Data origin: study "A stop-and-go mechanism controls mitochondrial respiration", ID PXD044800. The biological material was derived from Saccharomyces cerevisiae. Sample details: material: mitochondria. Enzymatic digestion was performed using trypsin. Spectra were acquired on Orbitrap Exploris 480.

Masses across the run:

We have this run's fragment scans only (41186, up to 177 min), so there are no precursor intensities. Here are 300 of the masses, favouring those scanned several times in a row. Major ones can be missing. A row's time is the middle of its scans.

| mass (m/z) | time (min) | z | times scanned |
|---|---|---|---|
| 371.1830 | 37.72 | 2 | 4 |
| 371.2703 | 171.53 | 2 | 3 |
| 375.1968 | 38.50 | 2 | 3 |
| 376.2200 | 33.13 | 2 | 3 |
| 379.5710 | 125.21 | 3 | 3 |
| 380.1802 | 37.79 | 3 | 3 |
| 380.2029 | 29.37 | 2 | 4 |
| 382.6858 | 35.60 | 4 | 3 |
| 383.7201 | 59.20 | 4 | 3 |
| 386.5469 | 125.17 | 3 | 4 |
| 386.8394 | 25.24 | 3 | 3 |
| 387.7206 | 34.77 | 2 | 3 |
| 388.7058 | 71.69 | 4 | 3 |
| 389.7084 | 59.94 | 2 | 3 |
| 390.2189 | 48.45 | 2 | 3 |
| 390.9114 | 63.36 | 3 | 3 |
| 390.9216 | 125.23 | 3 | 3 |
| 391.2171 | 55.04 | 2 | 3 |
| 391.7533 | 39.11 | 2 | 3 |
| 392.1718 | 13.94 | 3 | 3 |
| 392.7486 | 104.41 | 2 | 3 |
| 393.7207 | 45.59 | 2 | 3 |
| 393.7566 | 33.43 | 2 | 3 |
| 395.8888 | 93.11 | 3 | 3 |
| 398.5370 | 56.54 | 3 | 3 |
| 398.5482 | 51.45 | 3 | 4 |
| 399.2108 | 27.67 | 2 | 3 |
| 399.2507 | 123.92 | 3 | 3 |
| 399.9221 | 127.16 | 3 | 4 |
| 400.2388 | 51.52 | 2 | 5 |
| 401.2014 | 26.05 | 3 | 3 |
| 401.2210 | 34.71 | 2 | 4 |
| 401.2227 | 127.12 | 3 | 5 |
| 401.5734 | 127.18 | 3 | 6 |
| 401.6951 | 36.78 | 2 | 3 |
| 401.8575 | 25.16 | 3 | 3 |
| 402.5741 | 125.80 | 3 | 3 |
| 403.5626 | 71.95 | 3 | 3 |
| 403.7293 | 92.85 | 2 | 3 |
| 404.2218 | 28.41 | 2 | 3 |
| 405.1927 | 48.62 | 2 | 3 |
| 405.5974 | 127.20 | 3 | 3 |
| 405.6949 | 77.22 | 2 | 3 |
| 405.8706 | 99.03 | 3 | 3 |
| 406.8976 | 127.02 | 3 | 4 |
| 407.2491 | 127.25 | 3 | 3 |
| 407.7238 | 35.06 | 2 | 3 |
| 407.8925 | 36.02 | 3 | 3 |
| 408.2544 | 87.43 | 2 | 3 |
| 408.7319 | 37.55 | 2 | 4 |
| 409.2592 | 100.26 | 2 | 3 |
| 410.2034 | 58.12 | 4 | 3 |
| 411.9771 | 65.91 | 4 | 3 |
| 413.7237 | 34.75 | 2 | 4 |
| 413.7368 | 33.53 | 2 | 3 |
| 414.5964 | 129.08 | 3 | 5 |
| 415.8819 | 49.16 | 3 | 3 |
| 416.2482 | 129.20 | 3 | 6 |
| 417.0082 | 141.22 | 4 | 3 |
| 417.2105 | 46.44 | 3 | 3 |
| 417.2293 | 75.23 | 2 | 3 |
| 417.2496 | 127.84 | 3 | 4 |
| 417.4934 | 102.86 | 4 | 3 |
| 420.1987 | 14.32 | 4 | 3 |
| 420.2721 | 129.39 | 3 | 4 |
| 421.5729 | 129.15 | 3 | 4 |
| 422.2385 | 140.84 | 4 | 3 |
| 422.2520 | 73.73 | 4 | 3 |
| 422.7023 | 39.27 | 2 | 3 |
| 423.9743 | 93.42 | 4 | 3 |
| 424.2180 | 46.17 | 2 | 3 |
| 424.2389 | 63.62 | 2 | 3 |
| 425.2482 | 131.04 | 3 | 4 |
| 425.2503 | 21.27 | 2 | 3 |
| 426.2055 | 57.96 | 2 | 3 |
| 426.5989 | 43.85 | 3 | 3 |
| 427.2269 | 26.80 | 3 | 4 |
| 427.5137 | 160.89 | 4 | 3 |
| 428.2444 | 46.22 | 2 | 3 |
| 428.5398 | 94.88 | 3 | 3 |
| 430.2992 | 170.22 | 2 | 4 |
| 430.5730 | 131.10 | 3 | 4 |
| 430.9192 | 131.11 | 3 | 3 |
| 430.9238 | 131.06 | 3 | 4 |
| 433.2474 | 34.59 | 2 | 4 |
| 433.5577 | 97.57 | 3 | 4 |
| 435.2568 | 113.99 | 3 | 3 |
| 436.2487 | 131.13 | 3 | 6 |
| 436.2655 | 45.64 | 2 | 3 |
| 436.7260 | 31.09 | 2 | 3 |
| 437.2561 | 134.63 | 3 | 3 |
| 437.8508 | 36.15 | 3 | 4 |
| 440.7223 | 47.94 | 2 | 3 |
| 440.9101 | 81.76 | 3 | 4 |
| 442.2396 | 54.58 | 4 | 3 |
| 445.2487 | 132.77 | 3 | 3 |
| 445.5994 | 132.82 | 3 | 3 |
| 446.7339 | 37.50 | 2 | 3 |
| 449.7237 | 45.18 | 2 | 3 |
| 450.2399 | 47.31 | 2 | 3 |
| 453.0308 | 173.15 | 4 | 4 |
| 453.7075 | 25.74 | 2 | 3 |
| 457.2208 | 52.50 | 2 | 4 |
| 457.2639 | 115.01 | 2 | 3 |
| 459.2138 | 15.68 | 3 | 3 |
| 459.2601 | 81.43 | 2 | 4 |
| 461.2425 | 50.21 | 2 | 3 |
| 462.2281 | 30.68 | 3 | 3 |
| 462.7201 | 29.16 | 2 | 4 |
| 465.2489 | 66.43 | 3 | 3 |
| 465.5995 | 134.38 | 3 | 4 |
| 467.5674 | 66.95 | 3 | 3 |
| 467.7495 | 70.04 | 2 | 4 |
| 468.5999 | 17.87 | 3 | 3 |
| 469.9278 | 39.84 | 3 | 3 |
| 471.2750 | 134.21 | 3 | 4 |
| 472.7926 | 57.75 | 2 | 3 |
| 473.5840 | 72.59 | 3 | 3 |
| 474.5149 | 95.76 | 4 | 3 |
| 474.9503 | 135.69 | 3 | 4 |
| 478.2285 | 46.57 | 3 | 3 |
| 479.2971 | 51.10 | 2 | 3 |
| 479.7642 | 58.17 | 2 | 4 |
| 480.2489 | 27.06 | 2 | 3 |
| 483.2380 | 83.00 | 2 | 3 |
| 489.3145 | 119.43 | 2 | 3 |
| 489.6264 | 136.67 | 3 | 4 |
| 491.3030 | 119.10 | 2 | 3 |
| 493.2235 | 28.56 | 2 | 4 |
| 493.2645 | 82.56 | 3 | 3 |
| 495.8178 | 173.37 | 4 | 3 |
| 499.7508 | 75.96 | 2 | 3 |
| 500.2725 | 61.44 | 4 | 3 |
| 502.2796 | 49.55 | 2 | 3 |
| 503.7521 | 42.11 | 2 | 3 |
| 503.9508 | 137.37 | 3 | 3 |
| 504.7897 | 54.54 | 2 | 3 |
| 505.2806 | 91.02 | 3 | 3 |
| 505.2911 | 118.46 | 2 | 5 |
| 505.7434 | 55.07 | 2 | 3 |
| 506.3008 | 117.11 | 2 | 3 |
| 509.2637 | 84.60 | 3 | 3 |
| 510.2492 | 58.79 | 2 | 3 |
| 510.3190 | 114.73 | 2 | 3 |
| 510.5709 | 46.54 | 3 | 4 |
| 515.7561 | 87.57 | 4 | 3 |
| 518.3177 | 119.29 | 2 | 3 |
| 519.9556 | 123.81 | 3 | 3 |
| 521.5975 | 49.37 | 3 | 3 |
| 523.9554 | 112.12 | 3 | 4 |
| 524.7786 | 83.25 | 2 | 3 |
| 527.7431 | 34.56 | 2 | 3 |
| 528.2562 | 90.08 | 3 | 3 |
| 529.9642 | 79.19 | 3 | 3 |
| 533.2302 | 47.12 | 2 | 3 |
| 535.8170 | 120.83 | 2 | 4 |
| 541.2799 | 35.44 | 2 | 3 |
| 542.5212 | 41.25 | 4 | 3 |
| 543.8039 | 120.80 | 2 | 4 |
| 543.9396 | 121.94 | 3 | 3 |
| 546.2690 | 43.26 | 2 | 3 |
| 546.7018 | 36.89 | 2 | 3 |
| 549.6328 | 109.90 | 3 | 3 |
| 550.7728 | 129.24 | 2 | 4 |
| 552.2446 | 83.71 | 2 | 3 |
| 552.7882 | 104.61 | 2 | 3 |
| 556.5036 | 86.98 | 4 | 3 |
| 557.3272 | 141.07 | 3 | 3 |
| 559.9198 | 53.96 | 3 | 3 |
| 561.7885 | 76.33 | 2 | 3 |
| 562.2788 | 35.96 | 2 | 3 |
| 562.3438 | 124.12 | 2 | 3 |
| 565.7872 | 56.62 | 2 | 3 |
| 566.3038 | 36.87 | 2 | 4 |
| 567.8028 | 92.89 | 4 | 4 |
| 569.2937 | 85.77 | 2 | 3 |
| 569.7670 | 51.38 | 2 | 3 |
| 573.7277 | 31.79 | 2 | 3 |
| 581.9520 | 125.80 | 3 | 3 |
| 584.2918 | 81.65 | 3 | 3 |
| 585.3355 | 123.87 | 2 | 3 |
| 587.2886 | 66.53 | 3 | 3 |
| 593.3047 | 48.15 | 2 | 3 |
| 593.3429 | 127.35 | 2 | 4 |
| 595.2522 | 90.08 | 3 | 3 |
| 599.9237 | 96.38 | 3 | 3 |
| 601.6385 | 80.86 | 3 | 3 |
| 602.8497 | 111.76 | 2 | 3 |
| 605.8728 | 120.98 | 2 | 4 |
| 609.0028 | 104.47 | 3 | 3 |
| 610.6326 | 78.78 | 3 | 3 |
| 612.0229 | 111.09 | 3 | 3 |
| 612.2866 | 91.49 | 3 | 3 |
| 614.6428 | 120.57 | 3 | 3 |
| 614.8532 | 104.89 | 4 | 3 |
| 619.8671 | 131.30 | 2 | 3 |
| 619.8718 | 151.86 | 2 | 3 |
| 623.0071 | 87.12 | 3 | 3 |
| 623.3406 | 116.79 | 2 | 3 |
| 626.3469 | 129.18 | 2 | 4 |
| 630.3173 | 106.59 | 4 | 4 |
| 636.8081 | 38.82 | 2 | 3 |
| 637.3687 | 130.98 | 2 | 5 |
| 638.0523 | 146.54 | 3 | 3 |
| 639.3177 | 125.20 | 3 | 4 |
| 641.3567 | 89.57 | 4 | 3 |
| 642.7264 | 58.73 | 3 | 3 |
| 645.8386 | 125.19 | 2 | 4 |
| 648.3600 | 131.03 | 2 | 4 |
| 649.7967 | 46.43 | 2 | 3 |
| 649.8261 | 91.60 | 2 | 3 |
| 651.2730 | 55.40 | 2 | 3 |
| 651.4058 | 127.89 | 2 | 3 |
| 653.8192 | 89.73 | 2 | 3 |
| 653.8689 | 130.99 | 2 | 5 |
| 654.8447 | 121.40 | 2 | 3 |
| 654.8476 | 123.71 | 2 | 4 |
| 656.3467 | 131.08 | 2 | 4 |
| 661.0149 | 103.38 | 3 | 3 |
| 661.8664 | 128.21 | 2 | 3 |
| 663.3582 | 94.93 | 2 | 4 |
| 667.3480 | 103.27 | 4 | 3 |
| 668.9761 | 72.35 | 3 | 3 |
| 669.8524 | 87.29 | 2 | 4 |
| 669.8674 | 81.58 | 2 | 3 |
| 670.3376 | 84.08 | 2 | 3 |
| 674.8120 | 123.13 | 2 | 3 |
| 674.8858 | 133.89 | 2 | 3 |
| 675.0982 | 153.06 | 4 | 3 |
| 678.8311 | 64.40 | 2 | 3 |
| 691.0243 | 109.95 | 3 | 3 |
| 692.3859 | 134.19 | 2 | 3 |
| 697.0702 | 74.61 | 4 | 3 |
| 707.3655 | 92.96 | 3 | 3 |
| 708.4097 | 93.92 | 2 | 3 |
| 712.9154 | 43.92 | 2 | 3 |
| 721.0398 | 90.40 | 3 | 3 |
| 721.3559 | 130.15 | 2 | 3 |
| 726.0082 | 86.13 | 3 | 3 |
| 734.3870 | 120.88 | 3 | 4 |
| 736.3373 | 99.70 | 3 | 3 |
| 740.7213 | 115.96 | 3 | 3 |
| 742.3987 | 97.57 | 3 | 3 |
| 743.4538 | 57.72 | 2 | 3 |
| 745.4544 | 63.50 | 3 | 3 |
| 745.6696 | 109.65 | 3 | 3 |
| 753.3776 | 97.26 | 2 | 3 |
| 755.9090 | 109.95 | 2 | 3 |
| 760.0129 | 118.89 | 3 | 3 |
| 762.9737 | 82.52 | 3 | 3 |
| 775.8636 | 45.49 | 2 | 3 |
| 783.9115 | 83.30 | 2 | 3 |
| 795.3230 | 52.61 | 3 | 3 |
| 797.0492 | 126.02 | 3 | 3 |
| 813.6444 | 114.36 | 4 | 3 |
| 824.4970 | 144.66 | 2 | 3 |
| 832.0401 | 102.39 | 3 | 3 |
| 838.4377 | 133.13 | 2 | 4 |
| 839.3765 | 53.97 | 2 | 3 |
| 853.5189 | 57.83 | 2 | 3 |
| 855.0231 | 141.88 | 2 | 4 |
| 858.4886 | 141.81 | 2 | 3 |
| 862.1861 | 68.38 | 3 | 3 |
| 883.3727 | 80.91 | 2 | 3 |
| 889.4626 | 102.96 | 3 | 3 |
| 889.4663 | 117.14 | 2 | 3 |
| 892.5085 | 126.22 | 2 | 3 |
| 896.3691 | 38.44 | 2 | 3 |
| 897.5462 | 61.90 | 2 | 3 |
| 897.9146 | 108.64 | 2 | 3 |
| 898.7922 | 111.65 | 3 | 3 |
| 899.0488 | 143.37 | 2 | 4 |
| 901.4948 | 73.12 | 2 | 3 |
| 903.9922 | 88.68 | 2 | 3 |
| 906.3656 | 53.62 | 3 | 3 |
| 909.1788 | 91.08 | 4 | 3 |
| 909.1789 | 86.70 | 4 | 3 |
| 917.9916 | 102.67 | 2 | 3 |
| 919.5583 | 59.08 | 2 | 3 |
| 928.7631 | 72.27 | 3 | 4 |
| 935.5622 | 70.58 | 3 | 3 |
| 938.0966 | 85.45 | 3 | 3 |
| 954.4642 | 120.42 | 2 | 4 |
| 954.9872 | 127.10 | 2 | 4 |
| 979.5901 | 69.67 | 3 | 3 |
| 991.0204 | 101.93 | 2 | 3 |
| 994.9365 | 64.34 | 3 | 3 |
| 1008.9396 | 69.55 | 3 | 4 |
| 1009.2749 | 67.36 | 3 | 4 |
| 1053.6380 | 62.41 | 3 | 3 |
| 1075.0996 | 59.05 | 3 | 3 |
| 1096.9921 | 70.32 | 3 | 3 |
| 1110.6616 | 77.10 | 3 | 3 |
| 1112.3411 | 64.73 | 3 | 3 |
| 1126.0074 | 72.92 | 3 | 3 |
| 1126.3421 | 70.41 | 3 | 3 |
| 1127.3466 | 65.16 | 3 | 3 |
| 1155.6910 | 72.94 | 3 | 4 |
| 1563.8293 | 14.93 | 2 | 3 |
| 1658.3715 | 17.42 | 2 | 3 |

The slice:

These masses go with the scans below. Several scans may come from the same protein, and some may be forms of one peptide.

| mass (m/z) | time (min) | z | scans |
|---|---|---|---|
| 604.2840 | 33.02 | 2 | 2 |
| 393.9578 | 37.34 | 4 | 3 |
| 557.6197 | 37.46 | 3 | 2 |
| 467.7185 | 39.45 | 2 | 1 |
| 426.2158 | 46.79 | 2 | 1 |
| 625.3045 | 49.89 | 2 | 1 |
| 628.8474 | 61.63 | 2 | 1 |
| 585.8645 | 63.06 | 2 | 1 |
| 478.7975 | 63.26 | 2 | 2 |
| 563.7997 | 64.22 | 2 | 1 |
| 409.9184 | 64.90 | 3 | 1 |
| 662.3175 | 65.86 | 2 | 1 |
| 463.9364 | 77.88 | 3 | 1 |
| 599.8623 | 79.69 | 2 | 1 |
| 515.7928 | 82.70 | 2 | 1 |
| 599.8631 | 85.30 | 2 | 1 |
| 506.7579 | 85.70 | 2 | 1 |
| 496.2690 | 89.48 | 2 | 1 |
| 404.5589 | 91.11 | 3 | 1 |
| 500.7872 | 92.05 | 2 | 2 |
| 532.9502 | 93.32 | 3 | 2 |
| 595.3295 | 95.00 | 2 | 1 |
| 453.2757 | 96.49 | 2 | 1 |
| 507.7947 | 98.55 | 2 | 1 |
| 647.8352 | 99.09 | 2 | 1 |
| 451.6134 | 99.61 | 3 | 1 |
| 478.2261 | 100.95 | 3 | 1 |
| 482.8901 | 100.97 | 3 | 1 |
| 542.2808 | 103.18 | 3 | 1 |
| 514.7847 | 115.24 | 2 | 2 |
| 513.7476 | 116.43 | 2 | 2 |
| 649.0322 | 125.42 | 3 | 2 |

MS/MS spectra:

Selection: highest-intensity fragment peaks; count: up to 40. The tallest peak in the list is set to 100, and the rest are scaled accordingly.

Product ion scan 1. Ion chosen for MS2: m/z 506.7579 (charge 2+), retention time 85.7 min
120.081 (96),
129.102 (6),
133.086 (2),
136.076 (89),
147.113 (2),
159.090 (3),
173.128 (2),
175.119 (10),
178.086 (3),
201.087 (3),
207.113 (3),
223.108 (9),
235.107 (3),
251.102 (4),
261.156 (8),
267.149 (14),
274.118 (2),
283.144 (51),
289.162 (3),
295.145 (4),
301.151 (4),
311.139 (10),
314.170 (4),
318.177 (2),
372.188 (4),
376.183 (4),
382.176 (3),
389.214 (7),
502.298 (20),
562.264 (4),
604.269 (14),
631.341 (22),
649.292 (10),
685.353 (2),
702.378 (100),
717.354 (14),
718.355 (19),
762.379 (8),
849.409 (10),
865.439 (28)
Proposed peptide: FYAELAE[Methyl]R
Probability correct: 0.90
Runners-up: none in contention
Peak labels:
ion	m/z
y(1)	175.119
y(2)	318.177
y(3)	389.214
y(4)	502.298
y(5)	631.341
y(6)	702.378
y(7)	865.439
b(2)	311.139
b(3)	382.176
y(2)-NH3	301.151
y(3)-NH3	372.188
y(6)-NH3	685.353
a(2)	283.144
AE internal	201.087
YA-CO internal	207.113
YA internal	235.107
AEL internal	314.170
F immonium	120.081
Y immonium	136.076

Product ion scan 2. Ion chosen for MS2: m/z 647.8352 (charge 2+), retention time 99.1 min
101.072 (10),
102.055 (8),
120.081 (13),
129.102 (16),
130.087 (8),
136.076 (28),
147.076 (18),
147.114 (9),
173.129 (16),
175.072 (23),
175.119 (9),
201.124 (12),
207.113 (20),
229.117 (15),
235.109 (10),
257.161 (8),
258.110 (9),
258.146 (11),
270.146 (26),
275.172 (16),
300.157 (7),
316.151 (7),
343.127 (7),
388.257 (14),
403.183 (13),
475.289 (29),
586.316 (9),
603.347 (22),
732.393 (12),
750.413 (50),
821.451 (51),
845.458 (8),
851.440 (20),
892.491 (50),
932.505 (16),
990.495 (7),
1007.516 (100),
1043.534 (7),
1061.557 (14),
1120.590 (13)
Proposed peptide: SSIDAAFQSLQK
Probability correct: 0.99
Runners-up: none in contention
Peak labels:
ion	m/z
y(1)	147.114
y(2)	275.172
y(3)	388.257
y(4)	475.289
y(5)	603.347
y(6)	750.413
y(7)	821.451
y(8)	892.491
y(9)	1007.516
b(2)	175.072
b(4)	403.183
y(1)-H2O	129.102
y(1)-NH3	130.087
y(2)-H2O	257.161
y(2)-NH3	258.146
y(5)-NH3	586.316
y(9)-NH3	990.495
b(3)-H2O	270.146
a(2)	147.076
SI-CO internal	173.129
SI internal	201.124
ID internal	229.117
DAA internal	258.110
IDA internal	300.157
SID internal	316.151
Q immonium	101.072
F immonium	120.081

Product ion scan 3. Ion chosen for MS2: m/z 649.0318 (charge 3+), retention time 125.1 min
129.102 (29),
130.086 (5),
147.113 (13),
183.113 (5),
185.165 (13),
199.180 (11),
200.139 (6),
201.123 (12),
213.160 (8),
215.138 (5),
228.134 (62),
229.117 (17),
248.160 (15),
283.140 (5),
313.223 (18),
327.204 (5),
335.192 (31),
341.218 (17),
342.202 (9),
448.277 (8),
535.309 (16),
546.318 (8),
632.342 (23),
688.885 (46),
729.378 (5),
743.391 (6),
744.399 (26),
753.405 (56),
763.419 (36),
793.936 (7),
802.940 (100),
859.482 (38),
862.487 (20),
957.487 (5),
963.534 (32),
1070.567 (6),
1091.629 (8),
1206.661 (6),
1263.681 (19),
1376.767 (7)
Proposed peptide: GGLIVELGDKTVDLSISTK
Probability correct: 0.99
Runners-up: none in contention
Peak labels:
ion	m/z
y(1)	147.113
y(2)	248.160
y(3)	335.192
y(4)	448.277
y(5)	535.309
y(7)	763.419
y(8)	862.487
y(9)	963.534
y(10)	1091.629
y(10)++	546.318
y(11)	1206.661
y(12)	1263.681
y(12)++	632.342
y(13)	1376.767
y(13)++	688.885
y(14)++	753.405
y(15)++	802.940
y(16)++	859.482
b(3)	228.134
b(4)	341.218
y(1)-H2O	129.102
y(1)-NH3	130.086
y(14)-H2O++	744.399
y(15)-H2O++	793.936
a(3)	200.139
a(4)	313.223
TV-H2O internal	183.113
IV-CO internal	185.165
TV internal	201.123
IV internal	213.160
VE internal	229.117
IVE internal	342.202

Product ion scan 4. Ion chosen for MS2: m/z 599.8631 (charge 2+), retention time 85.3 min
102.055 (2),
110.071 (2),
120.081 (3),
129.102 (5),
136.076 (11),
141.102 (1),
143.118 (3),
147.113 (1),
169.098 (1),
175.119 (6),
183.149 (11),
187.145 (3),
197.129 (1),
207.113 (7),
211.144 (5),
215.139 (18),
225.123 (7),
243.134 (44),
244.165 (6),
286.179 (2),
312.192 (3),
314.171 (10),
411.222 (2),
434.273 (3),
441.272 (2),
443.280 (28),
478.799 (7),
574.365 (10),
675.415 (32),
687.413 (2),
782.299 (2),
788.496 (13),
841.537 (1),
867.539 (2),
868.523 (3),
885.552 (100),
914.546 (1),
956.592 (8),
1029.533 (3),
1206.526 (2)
Proposed peptide: [Formyl]-TIAPITGTIKR
Probability correct: 0.75
Runners-up: T[Formyl]IAPITGTIKR (0.05); another sequence or form (0.20)
The site of the modification is ambiguous.
Peak labels (best match):
ion	m/z
y(1)	175.119
y(5)	574.365
y(6)	675.415
y(7)	788.496
y(8)	885.552
y(8)++	443.280
y(9)	956.592
y(9)++	478.799
b(2)	243.134
b(3)	314.171
b(4)	411.222
y(8)-H2O	867.539
y(8)-NH3	868.523
y(8)-H2O++	434.273
b(2)-H2O	225.123
a(1)	102.055
a(2)	215.139
a(3)	286.179
AP-CO internal	141.102
AP internal	169.098
PI-CO internal	183.149
PI internal	211.144
PIT internal	312.192

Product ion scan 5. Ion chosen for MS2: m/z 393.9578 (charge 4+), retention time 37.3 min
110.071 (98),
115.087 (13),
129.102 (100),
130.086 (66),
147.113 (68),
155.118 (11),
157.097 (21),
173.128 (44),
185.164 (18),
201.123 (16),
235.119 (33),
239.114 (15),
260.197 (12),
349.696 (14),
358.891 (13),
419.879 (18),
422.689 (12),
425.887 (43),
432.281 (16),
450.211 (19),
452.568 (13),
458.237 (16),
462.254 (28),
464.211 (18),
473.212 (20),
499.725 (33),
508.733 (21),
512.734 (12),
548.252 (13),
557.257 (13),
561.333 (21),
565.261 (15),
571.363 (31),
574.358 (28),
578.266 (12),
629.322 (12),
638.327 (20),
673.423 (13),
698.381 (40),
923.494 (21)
Proposed peptide: LSPHTNPQHETAIK
Probability correct: 0.99
Runners-up: none in contention
Peak labels:
ion	m/z
y(1)	147.113
y(2)	260.197
y(4)	432.281
y(6)	698.381
y(6)++	349.696
y(8)	923.494
y(8)++	462.254
y(11)++	638.327
y(11)+++	425.887
y(12)+++	458.237
b(2)	201.123
y(1)-H2O	129.102
y(1)-NH3	130.086
y(11)-H2O++	629.322
a(2)	173.128
PH internal	235.119
HT internal	239.114
PHTN internal	450.211
H immonium	110.071

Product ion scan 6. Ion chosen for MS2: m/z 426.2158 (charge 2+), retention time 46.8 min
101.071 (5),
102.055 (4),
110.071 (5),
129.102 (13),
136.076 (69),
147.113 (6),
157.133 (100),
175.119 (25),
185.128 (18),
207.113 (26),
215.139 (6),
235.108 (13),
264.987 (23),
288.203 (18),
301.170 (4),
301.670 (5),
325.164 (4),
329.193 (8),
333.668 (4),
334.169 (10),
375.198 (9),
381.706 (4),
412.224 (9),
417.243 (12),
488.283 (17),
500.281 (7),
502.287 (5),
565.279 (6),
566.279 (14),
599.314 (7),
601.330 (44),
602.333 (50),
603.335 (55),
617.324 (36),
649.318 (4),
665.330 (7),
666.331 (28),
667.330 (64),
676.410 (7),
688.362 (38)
Proposed peptide: YAELAER
Probability correct: 0.99
Runners-up: none in contention
Peak labels:
ion	m/z
y(1)	175.119
y(3)	375.198
y(4)	488.283
y(5)	617.324
y(6)	688.362
b(2)	235.108
y(5)-H2O	599.314
a(2)	207.113
E immonium	102.055
Y immonium	136.076

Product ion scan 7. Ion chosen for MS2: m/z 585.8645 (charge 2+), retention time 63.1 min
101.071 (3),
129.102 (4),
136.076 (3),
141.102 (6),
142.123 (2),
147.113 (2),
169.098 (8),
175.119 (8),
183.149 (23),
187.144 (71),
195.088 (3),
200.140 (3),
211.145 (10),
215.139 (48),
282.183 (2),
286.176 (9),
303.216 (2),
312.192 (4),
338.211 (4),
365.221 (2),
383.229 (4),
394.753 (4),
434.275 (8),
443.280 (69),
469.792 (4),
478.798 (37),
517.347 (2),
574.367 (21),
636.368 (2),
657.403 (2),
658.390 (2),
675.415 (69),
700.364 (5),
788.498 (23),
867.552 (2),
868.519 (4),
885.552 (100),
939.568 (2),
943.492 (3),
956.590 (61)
Proposed peptide: TIAPITGTIKR
Probability correct: 0.99
Runners-up: none in contention
Peak labels:
ion	m/z
y(1)	175.119
y(2)	303.216
y(4)	517.347
y(5)	574.367
y(6)	675.415
y(6)++	338.211
y(7)	788.498
y(7)++	394.753
y(8)	885.552
y(8)++	443.280
y(9)	956.590
y(9)++	478.798
b(2)	215.139
b(3)	286.176
b(4)	383.229
b(9)	868.519
y(6)-H2O	657.403
y(6)-NH3	658.390
y(8)-H2O++	434.275
y(9)-NH3	939.568
y(9)-H2O++	469.792
b(4)-H2O	365.221
b(7)-H2O	636.368
a(2)	187.144
AP-CO internal	141.102
AP internal	169.098
PI-CO internal	183.149
PI internal	211.145
IAP internal	282.183
PIT internal	312.192

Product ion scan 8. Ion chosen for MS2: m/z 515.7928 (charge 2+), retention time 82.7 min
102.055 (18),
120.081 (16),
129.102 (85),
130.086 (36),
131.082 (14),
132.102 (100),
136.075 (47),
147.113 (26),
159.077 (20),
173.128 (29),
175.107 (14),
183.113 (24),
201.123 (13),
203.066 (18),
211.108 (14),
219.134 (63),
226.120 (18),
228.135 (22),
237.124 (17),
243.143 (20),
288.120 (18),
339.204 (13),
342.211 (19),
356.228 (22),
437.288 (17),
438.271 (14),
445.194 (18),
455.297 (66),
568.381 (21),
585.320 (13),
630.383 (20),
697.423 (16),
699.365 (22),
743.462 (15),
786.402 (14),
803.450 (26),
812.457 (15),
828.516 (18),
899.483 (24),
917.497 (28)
Proposed peptide: LNKVLEDSI
Probability correct: 0.99
Runners-up: none in contention
Peak labels:
ion	m/z
y(1)	132.102
y(2)	219.134
y(7)	803.450
y(8)	917.497
b(2)	228.135
b(3)	356.228
b(4)	455.297
b(5)	568.381
b(6)	697.423
b(7)	812.457
b(8)	899.483
y(2)-H2O	201.123
y(4)-H2O	445.194
b(2)-NH3	211.108
b(3)-NH3	339.204
b(4)-H2O	437.288
b(4)-NH3	438.271
DS internal	203.066
NK internal	243.143
NKV internal	342.211
E immonium	102.055

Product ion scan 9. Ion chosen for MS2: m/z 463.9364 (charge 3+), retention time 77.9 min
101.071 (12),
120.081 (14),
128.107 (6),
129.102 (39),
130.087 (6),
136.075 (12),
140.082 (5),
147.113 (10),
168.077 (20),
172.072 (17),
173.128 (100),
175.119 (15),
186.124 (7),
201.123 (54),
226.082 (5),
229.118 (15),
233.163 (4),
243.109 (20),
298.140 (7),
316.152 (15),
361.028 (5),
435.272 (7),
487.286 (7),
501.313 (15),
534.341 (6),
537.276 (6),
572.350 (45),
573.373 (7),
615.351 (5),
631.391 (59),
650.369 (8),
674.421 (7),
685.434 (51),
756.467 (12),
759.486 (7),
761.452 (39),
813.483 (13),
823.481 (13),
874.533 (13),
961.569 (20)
Proposed peptide: TVDLSISTK[Carbamidomethyl]IQK
Probability correct: 0.70
Runners-up: another sequence or form (0.30)
Peak labels:
ion	m/z
y(1)	147.113
y(4)	573.373
y(5)	674.421
y(6)	761.452
y(7)	874.533
y(8)	961.569
b(2)	201.123
b(3)	316.152
y(1)-H2O	129.102
y(1)-NH3	130.087
b(3)-H2O	298.140
a(2)	173.128
ISTK[Carbamidomethyl] internal	487.286
Q immonium	101.071

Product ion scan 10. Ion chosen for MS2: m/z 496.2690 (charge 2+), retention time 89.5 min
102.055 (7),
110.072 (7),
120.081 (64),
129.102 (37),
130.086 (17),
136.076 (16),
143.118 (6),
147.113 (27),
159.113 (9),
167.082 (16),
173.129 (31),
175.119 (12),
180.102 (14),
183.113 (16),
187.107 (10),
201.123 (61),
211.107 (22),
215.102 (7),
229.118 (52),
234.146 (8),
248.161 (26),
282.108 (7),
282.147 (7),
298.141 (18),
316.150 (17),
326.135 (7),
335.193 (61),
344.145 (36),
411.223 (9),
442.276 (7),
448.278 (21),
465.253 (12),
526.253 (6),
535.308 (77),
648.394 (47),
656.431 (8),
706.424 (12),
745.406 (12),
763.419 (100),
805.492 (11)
Compared with scan 3, this peptide measures about 953.55 Da lighter. Shared peaks include scan 3's y(1), y(2), y(3), y(4), y(5) and y(7).
Proposed peptide: [Formyl]-TVDLSISTK
Probability correct: 0.80
Runners-up: T[Formyl]VDLSISTK (0.05); another sequence or form (0.15)
The site of the modification is ambiguous.
Peak labels (best match):
ion	m/z
y(1)	147.113
y(2)	248.161
y(3)	335.193
y(4)	448.278
y(5)	535.308
y(6)	648.394
y(7)	763.419
b(2)	229.118
b(3)	344.145
y(1)-H2O	129.102
y(1)-NH3	130.086
y(7)-H2O	745.406
b(2)-H2O	211.107
b(3)-H2O	326.135
b(5)-H2O	526.253
a(1)	102.055
a(2)	201.123
a(3)	316.150
VD-CO internal	187.107
VD internal	215.102

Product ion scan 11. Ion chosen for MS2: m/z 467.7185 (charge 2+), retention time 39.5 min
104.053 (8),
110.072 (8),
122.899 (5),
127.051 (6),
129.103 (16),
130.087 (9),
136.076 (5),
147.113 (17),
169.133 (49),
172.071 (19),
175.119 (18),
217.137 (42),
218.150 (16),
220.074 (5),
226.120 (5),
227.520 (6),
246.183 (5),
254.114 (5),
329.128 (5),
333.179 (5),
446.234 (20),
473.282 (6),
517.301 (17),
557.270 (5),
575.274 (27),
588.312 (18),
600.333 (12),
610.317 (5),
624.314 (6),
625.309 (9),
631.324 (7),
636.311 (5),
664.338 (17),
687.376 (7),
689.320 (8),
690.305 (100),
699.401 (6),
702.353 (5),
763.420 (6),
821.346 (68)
Proposed peptide: IMDEAAER
Probability correct: 0.99
Runners-up: none in contention
Peak labels:
ion	m/z
y(1)	175.119
y(4)	446.234
y(5)	575.274
y(6)	690.305
y(7)	821.346
y(5)-H2O	557.270
a(2)	217.137
M immonium	104.053

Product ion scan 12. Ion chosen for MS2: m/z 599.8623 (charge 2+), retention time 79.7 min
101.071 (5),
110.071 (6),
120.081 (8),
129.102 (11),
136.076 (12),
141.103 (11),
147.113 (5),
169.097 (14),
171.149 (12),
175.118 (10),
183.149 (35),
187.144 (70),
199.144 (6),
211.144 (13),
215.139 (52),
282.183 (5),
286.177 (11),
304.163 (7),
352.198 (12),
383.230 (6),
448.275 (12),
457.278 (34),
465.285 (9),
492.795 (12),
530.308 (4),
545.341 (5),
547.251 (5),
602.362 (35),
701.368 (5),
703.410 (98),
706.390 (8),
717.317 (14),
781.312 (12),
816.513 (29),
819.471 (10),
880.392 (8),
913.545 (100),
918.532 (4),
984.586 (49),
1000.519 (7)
Compared with scan 7, this peptide measures about 28.00 Da heavier. The peaks in common include that scan's b(2), b(3), b(4) and y(1). Shifted by that mass, divided by the ion's charge: that scan's y(4) to 545.341, y(5) to 602.362, y(6) to 703.410, y(8) to 913.545, y(8)++ to 457.278.
Proposed peptide: TIAPITGTIK[Formyl]R
Probability correct: 0.65
Runners-up: TIAPITGT[Formyl]IKR (0.25)
The site of the modification is ambiguous.
Peak labels (best match):
ion	m/z
y(1)	175.118
y(4)	545.341
y(5)	602.362
y(6)	703.410
y(8)	913.545
y(8)++	457.278
y(9)	984.586
y(9)++	492.795
b(2)	215.139
b(3)	286.177
b(4)	383.230
y(8)-H2O++	448.275
a(2)	187.144
AP-CO internal	141.103
AP internal	169.097
PI-CO internal	183.149
PI internal	211.144
IAP internal	282.183

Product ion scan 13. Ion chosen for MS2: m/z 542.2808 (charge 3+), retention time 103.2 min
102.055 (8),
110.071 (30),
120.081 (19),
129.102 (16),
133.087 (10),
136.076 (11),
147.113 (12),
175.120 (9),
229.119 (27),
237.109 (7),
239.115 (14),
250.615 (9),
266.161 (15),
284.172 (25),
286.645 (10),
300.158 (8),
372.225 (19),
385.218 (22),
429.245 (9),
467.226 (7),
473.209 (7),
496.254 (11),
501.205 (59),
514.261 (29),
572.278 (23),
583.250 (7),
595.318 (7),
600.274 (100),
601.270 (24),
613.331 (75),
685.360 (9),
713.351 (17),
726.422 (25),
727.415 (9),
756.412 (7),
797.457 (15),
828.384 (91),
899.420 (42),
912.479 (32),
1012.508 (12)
Proposed peptide: none found

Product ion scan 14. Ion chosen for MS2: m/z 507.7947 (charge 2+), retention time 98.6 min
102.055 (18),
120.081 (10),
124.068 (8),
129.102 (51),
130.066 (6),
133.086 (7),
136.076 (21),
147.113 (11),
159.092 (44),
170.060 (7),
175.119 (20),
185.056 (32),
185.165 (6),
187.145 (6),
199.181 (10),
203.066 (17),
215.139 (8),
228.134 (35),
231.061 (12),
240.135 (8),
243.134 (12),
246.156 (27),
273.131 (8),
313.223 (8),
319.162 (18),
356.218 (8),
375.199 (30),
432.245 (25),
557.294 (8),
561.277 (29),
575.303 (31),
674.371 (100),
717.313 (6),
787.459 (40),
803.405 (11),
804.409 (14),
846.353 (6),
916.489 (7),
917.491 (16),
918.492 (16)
Proposed peptide: GGLIVE[Methyl]LGDK
Probability correct: 0.90
Runners-up: none in contention
Peak labels:
ion	m/z
y(1)	147.113
y(3)	319.162
y(4)	432.245
y(5)	575.303
y(6)	674.371
y(7)	787.459
b(3)	228.134
y(1)-H2O	129.102
y(5)-H2O	557.294
IVE[Methyl] internal	356.218

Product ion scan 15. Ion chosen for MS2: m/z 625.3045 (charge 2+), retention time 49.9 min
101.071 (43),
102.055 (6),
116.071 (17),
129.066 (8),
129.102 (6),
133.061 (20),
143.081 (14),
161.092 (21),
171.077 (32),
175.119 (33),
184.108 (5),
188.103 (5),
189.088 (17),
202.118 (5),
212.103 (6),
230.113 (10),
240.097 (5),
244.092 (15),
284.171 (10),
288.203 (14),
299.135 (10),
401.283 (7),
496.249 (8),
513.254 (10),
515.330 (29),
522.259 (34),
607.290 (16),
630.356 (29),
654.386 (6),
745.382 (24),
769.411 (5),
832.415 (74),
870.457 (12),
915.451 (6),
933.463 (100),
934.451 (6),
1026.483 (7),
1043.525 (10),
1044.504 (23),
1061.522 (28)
Proposed peptide: STQTSDDNIIR
Probability correct: 0.99
Runners-up: none in contention
Peak labels:
ion	m/z
y(1)	175.119
y(2)	288.203
y(3)	401.283
y(4)	515.330
y(5)	630.356
y(6)	745.382
y(7)	832.415
y(8)	933.463
y(9)	1061.522
b(2)	189.088
y(8)-H2O	915.451
y(9)-NH3	1044.504
y(9)-H2O++	522.259
b(2)-H2O	171.077
b(3)-H2O	299.135
a(2)	161.092
TQ-CO internal	202.118
TQ-H2O internal	212.103
TQ internal	230.113
Q immonium	101.071

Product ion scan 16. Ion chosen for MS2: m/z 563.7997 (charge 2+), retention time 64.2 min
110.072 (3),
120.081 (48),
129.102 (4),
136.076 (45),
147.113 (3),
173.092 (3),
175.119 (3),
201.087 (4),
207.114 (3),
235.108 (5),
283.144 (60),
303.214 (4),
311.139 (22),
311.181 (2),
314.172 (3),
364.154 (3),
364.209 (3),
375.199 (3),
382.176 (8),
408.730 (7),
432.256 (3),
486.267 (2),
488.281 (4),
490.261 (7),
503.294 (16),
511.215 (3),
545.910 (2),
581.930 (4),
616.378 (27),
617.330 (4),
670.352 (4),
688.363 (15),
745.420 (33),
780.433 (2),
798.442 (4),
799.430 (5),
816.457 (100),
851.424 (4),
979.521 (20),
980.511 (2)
Relative to scan 1, this peptide measures about 114.08 Da heavier. The peaks in common include that scan's b(2) and b(3). Shifted by that mass: scan 1's y(2) to 432.256 (y(3) here), y(3) to 503.294 (y(4) here), y(4) to 616.378 (y(5) here), y(5) to 745.420 (y(6) here), y(6) to 816.457 (y(7) here).
Proposed peptide: FYAELAERK
Probability correct: 0.99
Runners-up: none in contention
Peak labels:
ion	m/z
y(1)	147.113
y(2)	303.214
y(3)	432.256
y(4)	503.294
y(5)	616.378
y(6)	745.420
y(7)	816.457
y(7)++	408.730
y(8)	979.521
y(8)++	490.261
b(2)	311.139
b(3)	382.176
b(4)	511.215
y(1)-H2O	129.102
y(4)-NH3	486.267
y(6)-H2O++	364.209
y(7)-H2O	798.442
y(7)-NH3	799.430
a(2)	283.144
AE-CO internal	173.092
AE internal	201.087
YA-CO internal	207.114
YA internal	235.108
AEL internal	314.172
F immonium	120.081
Y immonium	136.076

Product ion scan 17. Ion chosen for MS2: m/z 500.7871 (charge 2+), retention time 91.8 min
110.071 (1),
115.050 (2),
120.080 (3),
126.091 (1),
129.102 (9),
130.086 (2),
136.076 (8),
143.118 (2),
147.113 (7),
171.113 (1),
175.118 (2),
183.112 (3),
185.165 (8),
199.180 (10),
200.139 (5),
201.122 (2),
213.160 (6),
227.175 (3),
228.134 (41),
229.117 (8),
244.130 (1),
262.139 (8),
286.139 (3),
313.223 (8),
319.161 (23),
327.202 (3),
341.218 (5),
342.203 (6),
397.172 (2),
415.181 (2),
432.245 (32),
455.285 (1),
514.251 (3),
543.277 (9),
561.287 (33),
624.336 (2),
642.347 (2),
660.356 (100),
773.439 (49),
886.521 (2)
Compared with scan 14, this peptide measures about 14.02 Da lighter. Recurring here: that scan's b(3), y(1), y(3) and y(4). Moved by the same mass: scan 14's y(5) to 561.287, y(6) to 660.356, y(7) to 773.439.
Proposed peptide: GGLIVELGDK
Probability correct: 0.99
Runners-up: none in contention
Peak labels:
ion	m/z
y(1)	147.113
y(2)	262.139
y(3)	319.161
y(4)	432.245
y(5)	561.287
y(6)	660.356
y(7)	773.439
y(8)	886.521
b(2)	115.050
b(3)	228.134
b(4)	341.218
y(1)-H2O	129.102
y(1)-NH3	130.086
y(2)-H2O	244.130
y(5)-H2O	543.277
y(6)-H2O	642.347
a(3)	200.139
a(4)	313.223
GL-CO internal	143.118
GL internal	171.113
IV-CO internal	185.165
LI-CO internal	199.180
VE-CO internal	201.122
IV internal	213.160
LI internal	227.175
VE internal	229.117
LGD internal	286.139
IVE internal	342.203
ELGD internal	415.181
LIVE internal	455.285

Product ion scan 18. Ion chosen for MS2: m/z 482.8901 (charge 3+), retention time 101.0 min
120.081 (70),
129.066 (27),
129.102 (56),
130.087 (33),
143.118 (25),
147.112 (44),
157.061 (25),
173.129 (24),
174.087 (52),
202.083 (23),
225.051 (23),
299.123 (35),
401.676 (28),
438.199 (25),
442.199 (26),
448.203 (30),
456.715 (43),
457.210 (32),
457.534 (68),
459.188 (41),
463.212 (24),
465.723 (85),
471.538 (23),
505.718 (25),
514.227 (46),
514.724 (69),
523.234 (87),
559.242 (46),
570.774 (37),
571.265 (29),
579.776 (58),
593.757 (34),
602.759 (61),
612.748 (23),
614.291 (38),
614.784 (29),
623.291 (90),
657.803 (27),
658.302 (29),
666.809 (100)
Proposed peptide: none found

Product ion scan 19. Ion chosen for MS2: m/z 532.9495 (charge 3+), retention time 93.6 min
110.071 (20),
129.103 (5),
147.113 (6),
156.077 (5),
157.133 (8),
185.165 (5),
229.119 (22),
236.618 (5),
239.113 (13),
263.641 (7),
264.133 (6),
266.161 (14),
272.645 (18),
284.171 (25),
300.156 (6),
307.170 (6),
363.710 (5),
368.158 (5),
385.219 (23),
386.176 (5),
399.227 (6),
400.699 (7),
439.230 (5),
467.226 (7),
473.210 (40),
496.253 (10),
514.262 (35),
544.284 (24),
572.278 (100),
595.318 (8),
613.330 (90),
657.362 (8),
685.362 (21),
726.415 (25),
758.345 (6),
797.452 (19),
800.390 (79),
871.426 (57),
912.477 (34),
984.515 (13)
Proposed peptide: DRNSVIDAIVETHK
Probability correct: 0.99
Runners-up: none in contention
Peak labels:
ion	m/z
y(1)	147.113
y(2)	284.171
y(3)	385.219
y(4)	514.262
y(5)	613.330
y(5)++	307.170
y(6)	726.415
y(6)++	363.710
y(7)	797.452
y(7)++	399.227
y(8)	912.477
b(3)	386.176
b(4)	473.210
b(5)	572.278
b(6)	685.362
b(7)	800.390
b(7)++	400.699
b(8)	871.426
b(9)	984.515
y(1)-H2O	129.103
y(2)-H2O	266.161
y(4)-H2O	496.253
y(5)-H2O	595.318
a(5)	544.284
ID internal	229.119
TH internal	239.113
IDA internal	300.156
ETH internal	368.158
VETH internal	467.226
H immonium	110.071

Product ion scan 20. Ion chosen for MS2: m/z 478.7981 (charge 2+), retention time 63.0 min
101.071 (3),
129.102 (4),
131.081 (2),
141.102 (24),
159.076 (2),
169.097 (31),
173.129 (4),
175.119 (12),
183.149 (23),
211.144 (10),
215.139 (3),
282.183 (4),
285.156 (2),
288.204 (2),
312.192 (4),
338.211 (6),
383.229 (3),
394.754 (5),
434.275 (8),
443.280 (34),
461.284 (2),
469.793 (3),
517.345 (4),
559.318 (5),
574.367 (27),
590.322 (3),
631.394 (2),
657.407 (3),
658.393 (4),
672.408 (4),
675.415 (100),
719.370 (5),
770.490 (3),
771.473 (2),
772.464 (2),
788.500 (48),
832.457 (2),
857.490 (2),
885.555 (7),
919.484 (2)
Compared with scan 7, the neutral mass is about 214.13 Da lighter. The peaks in common include scan 7's y(4), y(5), y(6), y(6)++, y(7), y(7)++, y(8) and y(8)++. Moved by the same mass: that scan's b(4) to 169.097 (b(2) here).
Proposed peptide: APITGTIKR
Probability correct: 0.98
Runners-up: none in contention
Peak labels:
ion	m/z
y(1)	175.119
y(4)	517.345
y(5)	574.367
y(6)	675.415
y(6)++	338.211
y(7)	788.500
y(7)++	394.754
y(8)	885.555
y(8)++	443.280
b(2)	169.097
b(3)	282.183
b(4)	383.229
y(6)-H2O	657.407
y(6)-NH3	658.393
y(7)-H2O	770.490
y(7)-NH3	771.473
y(8)-H2O++	434.275
a(2)	141.102
precursor-H2O++	469.793
TG-CO internal	131.081
TG internal	159.076
PI-CO internal	183.149
PI internal	211.144
IT internal	215.139
PIT internal	312.192

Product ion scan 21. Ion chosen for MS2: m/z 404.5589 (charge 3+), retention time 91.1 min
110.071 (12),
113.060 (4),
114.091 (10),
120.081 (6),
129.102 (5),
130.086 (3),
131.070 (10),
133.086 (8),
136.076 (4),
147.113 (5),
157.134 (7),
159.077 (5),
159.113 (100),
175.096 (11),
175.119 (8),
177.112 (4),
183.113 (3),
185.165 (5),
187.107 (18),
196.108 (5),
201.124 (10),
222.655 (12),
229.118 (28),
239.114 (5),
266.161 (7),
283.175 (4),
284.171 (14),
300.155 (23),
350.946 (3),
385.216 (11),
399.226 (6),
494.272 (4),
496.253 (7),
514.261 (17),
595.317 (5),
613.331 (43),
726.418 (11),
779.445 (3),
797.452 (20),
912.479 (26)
Against scan 19, this peptide measures about 385.17 Da lighter. The peaks in common include scan 19's y(2), y(3), y(4), y(5), y(6), y(7), y(7)++ and y(8). Moved by the same mass: that scan's b(5) to 187.107 (b(2) here).
Proposed peptide: SVIDAIVETHK
Probability correct: 0.99
Runners-up: none in contention
Peak labels:
ion	m/z
y(1)	147.113
y(2)	284.171
y(3)	385.216
y(4)	514.261
y(5)	613.331
y(6)	726.418
y(7)	797.452
y(7)++	399.226
y(8)	912.479
b(2)	187.107
y(1)-H2O	129.102
y(1)-NH3	130.086
y(2)-H2O	266.161
y(4)-H2O	496.253
y(5)-H2O	595.317
y(7)-H2O	779.445
a(2)	159.113
ID-CO internal	201.124
ID internal	229.118
TH internal	239.114
IDA internal	300.155
H immonium	110.071

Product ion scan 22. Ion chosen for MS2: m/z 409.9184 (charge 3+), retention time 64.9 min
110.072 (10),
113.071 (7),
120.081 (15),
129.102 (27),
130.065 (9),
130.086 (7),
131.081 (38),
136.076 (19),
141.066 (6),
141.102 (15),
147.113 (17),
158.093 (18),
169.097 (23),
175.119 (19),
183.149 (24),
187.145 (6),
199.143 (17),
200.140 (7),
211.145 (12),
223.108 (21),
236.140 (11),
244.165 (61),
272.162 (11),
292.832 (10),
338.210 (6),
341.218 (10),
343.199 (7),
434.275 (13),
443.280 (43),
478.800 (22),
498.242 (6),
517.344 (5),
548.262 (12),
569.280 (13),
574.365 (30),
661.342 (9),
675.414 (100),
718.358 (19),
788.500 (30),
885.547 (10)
Relative to scan 7, this peptide measures about 57.02 Da heavier. Recurring here: scan 7's y(4), y(5), y(6), y(6)++, y(7), y(8), y(8)++ and y(9)++. Moved by the same mass: scan 7's b(2) to 272.162, b(3) to 343.199.
Proposed peptide: [Carbamidomethyl]-TIAPITGTIKR
Probability correct: 0.70
Runners-up: another sequence or form (0.30)
Peak labels:
ion	m/z
y(1)	175.119
y(4)	517.344
y(5)	574.365
y(6)	675.414
y(6)++	338.210
y(7)	788.500
y(8)	885.547
y(8)++	443.280
y(9)++	478.800
b(2)	272.162
b(3)	343.199
y(1)-NH3	158.093
y(3)-NH3++	200.140
y(8)-H2O++	434.275
a(1)	131.081
a(2)	244.165
AP-CO internal	141.102
AP internal	169.097
PI-CO internal	183.149
PI internal	211.145

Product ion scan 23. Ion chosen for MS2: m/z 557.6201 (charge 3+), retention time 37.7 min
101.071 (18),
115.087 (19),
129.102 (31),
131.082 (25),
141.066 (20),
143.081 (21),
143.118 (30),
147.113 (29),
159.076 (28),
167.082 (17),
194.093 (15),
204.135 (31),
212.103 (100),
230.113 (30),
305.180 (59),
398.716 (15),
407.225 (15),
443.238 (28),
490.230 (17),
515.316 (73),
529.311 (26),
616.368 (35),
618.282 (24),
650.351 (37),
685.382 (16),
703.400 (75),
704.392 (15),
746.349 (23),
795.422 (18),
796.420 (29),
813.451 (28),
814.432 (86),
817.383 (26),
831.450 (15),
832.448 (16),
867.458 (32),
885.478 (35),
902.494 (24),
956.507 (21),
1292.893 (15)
Proposed peptide: unidentified

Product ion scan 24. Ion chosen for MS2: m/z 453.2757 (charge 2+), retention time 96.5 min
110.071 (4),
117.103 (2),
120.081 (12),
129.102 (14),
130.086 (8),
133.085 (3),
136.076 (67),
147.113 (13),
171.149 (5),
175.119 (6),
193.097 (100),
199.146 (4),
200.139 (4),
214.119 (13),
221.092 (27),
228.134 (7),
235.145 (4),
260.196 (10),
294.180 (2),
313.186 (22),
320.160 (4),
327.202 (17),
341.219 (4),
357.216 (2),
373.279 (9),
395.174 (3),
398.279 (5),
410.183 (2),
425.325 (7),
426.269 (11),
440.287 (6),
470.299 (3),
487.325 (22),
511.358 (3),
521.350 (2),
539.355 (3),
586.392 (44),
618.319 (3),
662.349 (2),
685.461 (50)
Proposed peptide: GYVVNLLK
Probability correct: 0.99
Runners-up: none in contention
Peak labels:
ion	m/z
y(1)	147.113
y(2)	260.196
y(3)	373.279
y(4)	487.325
y(5)	586.392
y(6)	685.461
b(2)	221.092
b(3)	320.160
y(1)-H2O	129.102
y(1)-NH3	130.086
y(4)-NH3	470.299
a(2)	193.097
VV-CO internal	171.149
VV internal	199.146
NL-CO internal	200.139
VN internal	214.119
NL internal	228.134
VVN internal	313.186
VNL internal	327.202
NLL internal	341.219
VVNL internal	426.269
VNLL internal	440.287
Y immonium	136.076

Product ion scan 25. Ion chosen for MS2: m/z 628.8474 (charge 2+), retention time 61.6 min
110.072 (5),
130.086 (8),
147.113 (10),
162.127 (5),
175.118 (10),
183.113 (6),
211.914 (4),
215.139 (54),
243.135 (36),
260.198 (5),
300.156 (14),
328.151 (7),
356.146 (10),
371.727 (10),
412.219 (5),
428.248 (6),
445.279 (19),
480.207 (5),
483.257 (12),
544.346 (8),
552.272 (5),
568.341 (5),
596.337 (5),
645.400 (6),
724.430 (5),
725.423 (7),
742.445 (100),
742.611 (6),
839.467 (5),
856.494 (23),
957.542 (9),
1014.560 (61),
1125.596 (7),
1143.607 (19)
Proposed peptide: IEGTNPTVNAIK
Probability correct: 0.99
Runners-up: none in contention
Peak labels:
ion	m/z
y(1)	147.113
y(2)	260.198
y(4)	445.279
y(5)	544.346
y(6)	645.400
y(7)	742.445
y(7)++	371.727
y(8)	856.494
y(9)	957.542
y(10)	1014.560
y(11)	1143.607
b(2)	243.135
b(3)	300.156
y(1)-NH3	130.086
y(4)-NH3	428.248
y(7)-H2O	724.430
y(7)-NH3	725.423
y(8)-NH3	839.467
y(11)-H2O	1125.596
a(2)	215.139
NPTV internal	412.219
PTVNA internal	483.257

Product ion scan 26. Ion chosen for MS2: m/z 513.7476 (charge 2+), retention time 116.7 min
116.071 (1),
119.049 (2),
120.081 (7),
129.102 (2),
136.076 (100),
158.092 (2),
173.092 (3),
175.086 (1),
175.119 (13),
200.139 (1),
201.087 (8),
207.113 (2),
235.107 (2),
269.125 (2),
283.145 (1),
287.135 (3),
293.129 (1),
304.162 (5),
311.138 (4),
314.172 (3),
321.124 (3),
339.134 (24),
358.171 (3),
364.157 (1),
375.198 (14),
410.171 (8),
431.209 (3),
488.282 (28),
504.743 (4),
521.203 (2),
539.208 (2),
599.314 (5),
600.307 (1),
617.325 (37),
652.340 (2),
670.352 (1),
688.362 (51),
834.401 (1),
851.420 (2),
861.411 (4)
Relative to scan 6, the neutral mass is about 175.06 Da heavier. Shared peaks include that scan's y(1), y(3), y(4), y(5) and y(6). Moved by the same mass: scan 6's b(2) to 410.171 (b(3) here).
Proposed peptide: [Formyl]-FYAELAER
Probability correct: 0.85
Runners-up: another sequence or form (0.15)
Peak labels:
ion	m/z
y(1)	175.119
y(2)	304.162
y(3)	375.198
y(4)	488.282
y(5)	617.325
y(6)	688.362
y(7)	851.420
b(2)	339.134
b(3)	410.171
b(4)	539.208
y(1)-NH3	158.092
y(2)-NH3	287.135
y(3)-NH3	358.171
y(5)-H2O	599.314
y(6)-H2O	670.352
y(7)-NH3	834.401
b(2)-H2O	321.124
b(4)-H2O	521.203
a(2)	311.138
precursor-H2O++	504.743
AE-CO internal	173.092
AE internal	201.087
YA-CO internal	207.113
YA internal	235.107
AEL internal	314.172
F immonium	120.081
Y immonium	136.076

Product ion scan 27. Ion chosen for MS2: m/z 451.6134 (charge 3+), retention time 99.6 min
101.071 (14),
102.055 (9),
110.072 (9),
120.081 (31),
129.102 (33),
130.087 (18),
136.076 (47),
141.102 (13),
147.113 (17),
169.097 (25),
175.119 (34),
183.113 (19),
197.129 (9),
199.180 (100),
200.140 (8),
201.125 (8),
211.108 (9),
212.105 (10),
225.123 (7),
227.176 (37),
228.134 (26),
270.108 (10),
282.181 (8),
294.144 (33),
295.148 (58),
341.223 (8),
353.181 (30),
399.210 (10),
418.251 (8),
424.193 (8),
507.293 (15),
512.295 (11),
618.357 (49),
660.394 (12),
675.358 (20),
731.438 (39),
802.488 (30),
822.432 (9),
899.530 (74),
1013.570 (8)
Proposed peptide: LLLNPALSLKDR
Probability correct: 0.99
Runners-up: none in contention
Peak labels:
ion	m/z
y(1)	175.119
y(5)	618.357
y(6)	731.438
y(7)	802.488
y(8)	899.530
y(9)	1013.570
y(9)++	507.293
b(2)	227.176
a(2)	199.180
PA-CO internal	141.102
PA internal	169.097
LS-H2O internal	183.113
LN-CO internal	200.140
LS internal	201.125
NP internal	212.105
LN internal	228.134
PAL internal	282.181

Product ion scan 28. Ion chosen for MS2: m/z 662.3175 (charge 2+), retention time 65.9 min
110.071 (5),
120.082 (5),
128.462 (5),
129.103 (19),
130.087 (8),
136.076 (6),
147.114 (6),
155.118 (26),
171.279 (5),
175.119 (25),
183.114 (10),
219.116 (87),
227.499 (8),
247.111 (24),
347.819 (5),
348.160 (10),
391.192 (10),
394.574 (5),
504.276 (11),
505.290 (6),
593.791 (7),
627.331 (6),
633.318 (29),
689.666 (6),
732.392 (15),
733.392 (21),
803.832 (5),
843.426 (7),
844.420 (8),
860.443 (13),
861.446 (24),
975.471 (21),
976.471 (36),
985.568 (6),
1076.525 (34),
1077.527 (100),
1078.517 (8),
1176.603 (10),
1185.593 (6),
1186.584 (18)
Proposed peptide: M[Oxidation]VTDQVELTDR isolated at M+1
Probability correct: 0.99
Runners-up: none in contention
Peak labels:
ion	m/z
y(1)	175.119
y(3)	391.192
y(4)	504.276
y(5)	633.318
y(6)	732.392
y(7)	860.443
y(8)	975.471
y(9)	1076.525
b(2)	247.111
b(3)	348.160
y(7)-NH3	843.426
b(2)-CH4SO	183.114
a(2)	219.116
y(6) isotope	733.392
y(7) isotope	861.446
y(8) isotope	976.471
y(9) isotope	1077.527

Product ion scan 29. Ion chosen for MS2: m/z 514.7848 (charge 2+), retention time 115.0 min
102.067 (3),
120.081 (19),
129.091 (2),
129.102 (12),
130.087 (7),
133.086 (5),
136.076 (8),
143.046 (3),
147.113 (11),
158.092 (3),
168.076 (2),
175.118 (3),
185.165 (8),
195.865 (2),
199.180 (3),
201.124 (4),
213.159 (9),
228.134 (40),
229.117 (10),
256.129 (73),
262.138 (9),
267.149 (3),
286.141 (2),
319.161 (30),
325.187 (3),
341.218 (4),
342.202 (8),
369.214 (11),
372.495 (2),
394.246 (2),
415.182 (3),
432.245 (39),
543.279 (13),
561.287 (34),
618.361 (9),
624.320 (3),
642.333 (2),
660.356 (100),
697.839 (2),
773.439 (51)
Compared with scan 17, the neutral mass is about 28.00 Da heavier. The peaks in common include scan 17's y(1), y(2), y(3), y(4), y(5), y(6) and y(7). Moved by the same mass: scan 17's b(2) to 143.046, b(3) to 256.129, b(4) to 369.214.
Proposed peptide: [Formyl]-GGLIVELGDK
Probability correct: 0.85
Runners-up: another sequence or form (0.15)
Peak labels:
ion	m/z
y(1)	147.113
y(2)	262.138
y(3)	319.161
y(4)	432.245
y(5)	561.287
y(6)	660.356
y(7)	773.439
b(2)	143.046
b(3)	256.129
b(4)	369.214
y(1)-H2O	129.102
y(1)-NH3	130.087
y(5)-H2O	543.279
a(3)	228.134
a(4)	341.218
IV-CO internal	185.165
VE-CO internal	201.124
IV internal	213.159
VE internal	229.117
LGD internal	286.141
IVE internal	342.202
ELGD internal	415.182

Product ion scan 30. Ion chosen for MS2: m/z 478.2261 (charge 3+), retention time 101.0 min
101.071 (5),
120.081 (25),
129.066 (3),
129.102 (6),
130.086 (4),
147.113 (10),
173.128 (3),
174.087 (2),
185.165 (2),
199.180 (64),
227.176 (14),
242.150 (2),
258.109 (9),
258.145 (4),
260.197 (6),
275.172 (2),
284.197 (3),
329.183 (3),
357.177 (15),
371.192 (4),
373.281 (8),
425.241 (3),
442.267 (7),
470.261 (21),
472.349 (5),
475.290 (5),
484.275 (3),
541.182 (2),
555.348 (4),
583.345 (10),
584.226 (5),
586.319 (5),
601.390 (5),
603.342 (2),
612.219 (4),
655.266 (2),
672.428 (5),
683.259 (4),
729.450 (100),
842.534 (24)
Compared with scan 2, the neutral mass is about 138.00 Da heavier. Shared peaks include that scan's y(1), y(2), y(4) and y(5). Shifted by that mass: scan 2's b(4) to 541.182 (b(5) here).
Proposed peptide: NSSIDAAFQSLQK plus an aluminium ion in place of three protons (+23.958 Da), site not determined
Probability correct: 0.75
Runners-up: another sequence or form (0.25)
Peak labels:
ion	m/z
y(1)	147.113
y(2)	275.172
y(4)	475.290
y(5)	603.342
b(5)	541.182
b(6)	612.219
b(7)	683.259
y(1)-H2O	129.102
y(1)-NH3	130.086
y(2)-NH3	258.145
y(5)-NH3	586.319
a(2)	174.087
a(6)	584.226
a(7)	655.266
Q immonium	101.071
F immonium	120.081

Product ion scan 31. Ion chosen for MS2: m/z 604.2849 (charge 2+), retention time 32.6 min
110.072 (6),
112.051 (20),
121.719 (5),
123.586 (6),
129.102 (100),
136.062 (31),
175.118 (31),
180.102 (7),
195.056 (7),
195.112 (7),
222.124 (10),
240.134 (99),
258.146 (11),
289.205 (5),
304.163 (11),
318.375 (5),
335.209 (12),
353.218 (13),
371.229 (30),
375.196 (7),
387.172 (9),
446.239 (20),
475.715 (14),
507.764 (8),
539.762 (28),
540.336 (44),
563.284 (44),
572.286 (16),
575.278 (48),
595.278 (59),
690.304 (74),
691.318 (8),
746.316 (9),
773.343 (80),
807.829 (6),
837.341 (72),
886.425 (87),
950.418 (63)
Against scan 11, this peptide measures about 273.13 Da heavier. Recurring here: that scan's y(1), y(4), y(5) and y(6).
Proposed peptide: EKIM[Oxidation]DEAAER
Probability correct: 0.99
Runners-up: none in contention
Peak labels:
ion	m/z
y(1)	175.118
y(2)	304.163
y(3)	375.196
y(4)	446.239
y(5)	575.278
y(6)	690.304
y(7)	837.341
y(8)	950.418
y(8)++	475.715
y(9)++	539.762
b(2)	258.146
b(3)	371.229
y(7)-CH4SO	773.343
y(8)-CH4SO	886.425
y(9)-CH4SO++	507.764
b(2)-H2O	240.134
b(3)-H2O	353.218
precursor-CH4SO++	572.286
precursor-H2O++	595.278

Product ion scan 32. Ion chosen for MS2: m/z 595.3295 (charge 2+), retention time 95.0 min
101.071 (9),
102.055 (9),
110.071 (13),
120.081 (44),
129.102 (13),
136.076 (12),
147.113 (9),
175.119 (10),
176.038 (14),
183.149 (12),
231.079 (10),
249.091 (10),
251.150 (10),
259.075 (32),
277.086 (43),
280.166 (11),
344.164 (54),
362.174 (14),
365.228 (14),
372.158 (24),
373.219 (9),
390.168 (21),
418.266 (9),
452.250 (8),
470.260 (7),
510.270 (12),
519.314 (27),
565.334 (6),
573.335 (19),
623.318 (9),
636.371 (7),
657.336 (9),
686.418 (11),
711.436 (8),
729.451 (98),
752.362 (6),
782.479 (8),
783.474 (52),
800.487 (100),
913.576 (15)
Proposed peptide: [Formyl]-M[Oxidation]TIAPITGTIK
Probability correct: 0.85
Runners-up: another sequence or form (0.15)
Peak labels:
ion	m/z
y(1)	147.113
y(4)	418.266
y(5)	519.314
y(7)	729.451
y(7)++	365.228
y(8)	800.487
y(9)	913.576
b(1)	176.038
b(2)	277.086
b(3)	390.168
y(1)-H2O	129.102
y(7)-H2O	711.436
y(8)-H2O	782.479
b(2)-H2O	259.075
b(3)-H2O	372.158
a(2)	249.091
a(3)	362.174
PITGT internal	470.260

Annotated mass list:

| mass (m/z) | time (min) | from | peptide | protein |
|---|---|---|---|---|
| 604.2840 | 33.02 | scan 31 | EKIM[Oxidation]DEAAER | YBR255C-A |
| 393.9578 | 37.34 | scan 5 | LSPHTNPQHETAIK | NIF3 |
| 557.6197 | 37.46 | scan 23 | unknown | - |
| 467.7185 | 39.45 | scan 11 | IMDEAAER | YBR255C-A |
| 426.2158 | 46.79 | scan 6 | YAELAER | COX9 |
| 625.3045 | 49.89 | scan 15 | STQTSDDNIIR | PEX17 |
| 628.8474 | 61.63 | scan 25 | IEGTNPTVNAIK | PEX17 |
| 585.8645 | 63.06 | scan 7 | TIAPITGTIKR | COX9 |
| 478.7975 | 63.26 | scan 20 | APITGTIKR | COX9 |
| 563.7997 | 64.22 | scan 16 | FYAELAERK | COX9 |
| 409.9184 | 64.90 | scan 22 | [Carbamidomethyl]-TIAPITGTIKR (uncertain) | COX9, if the peptide is right |
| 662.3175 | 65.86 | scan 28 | M[Oxidation]VTDQVELTDR isolated at M+1 | PEX17 |
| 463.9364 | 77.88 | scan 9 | TVDLSISTK[Carbamidomethyl]IQK (uncertain) | ATP5, if the peptide is right |
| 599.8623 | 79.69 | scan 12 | TIAPITGTIK[Formyl]R (site uncertain) | COX9 |
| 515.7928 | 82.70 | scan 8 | LNKVLEDSI | ATP5 |
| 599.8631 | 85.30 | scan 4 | [Formyl]-TIAPITGTIKR (uncertain) | COX9, if the peptide is right |
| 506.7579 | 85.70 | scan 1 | FYAELAE[Methyl]R | COX9 |
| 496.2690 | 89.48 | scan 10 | [Formyl]-TVDLSISTK (site uncertain) | ATP5 |
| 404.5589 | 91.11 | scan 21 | SVIDAIVETHK | ATP5 |
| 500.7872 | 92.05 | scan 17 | GGLIVELGDK | ATP5 |
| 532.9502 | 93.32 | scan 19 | DRNSVIDAIVETHK | ATP5 |
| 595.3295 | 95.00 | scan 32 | [Formyl]-M[Oxidation]TIAPITGTIK | COX9 |
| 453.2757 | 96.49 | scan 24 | GYVVNLLK | ATP5 |
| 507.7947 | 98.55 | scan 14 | GGLIVE[Methyl]LGDK | ATP5 |
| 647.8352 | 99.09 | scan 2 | SSIDAAFQSLQK | ATP5 |
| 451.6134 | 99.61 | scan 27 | LLLNPALSLKDR | ATP5 |
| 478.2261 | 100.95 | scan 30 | NSSIDAAFQSLQK plus an aluminium ion in place of three protons (+23.958 Da), site not determined (uncertain) | ATP5, if the peptide is right |
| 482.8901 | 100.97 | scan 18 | unknown | - |
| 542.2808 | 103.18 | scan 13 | unknown | - |
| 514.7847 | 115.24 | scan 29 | [Formyl]-GGLIVELGDK | ATP5 |
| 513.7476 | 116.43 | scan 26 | [Formyl]-FYAELAER | COX9 |
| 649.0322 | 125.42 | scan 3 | GGLIVELGDKTVDLSISTK | ATP5 |

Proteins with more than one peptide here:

- Scans 1, 6, 7, 12, 16, 20, 26 and 32: 6 peptides of Cytochrome c oxidase subunit 9, mitochondrial (COX9, P07255). These scans cover residues 1-12 and 47-55 of its 59 residues. Scans 4 and 22 may belong here too.
- Scans 2, 3, 8, 10, 14, 17, 19, 21, 24, 27 and 29: 9 peptides of ATP synthase subunit 5, mitochondrial (ATP5, P09457). These scans cover residues 48-59, 73-96, 100-107, 182-200 and 204-212 of its 212 residues. Scans 9 and 30 may belong here too.
- Scans 11 and 31: 2 peptides of Uncharacterized protein YBR255C-A (YBR255C-A, Q3E776). These scans cover residues 95-104 of its 120 residues.
- Scans 15, 25 and 28: 3 peptides of Peroxisomal membrane protein PEX17 (PEX17, P40155). These scans cover residues 22-33, 107-117 and 160-170 of its 199 residues.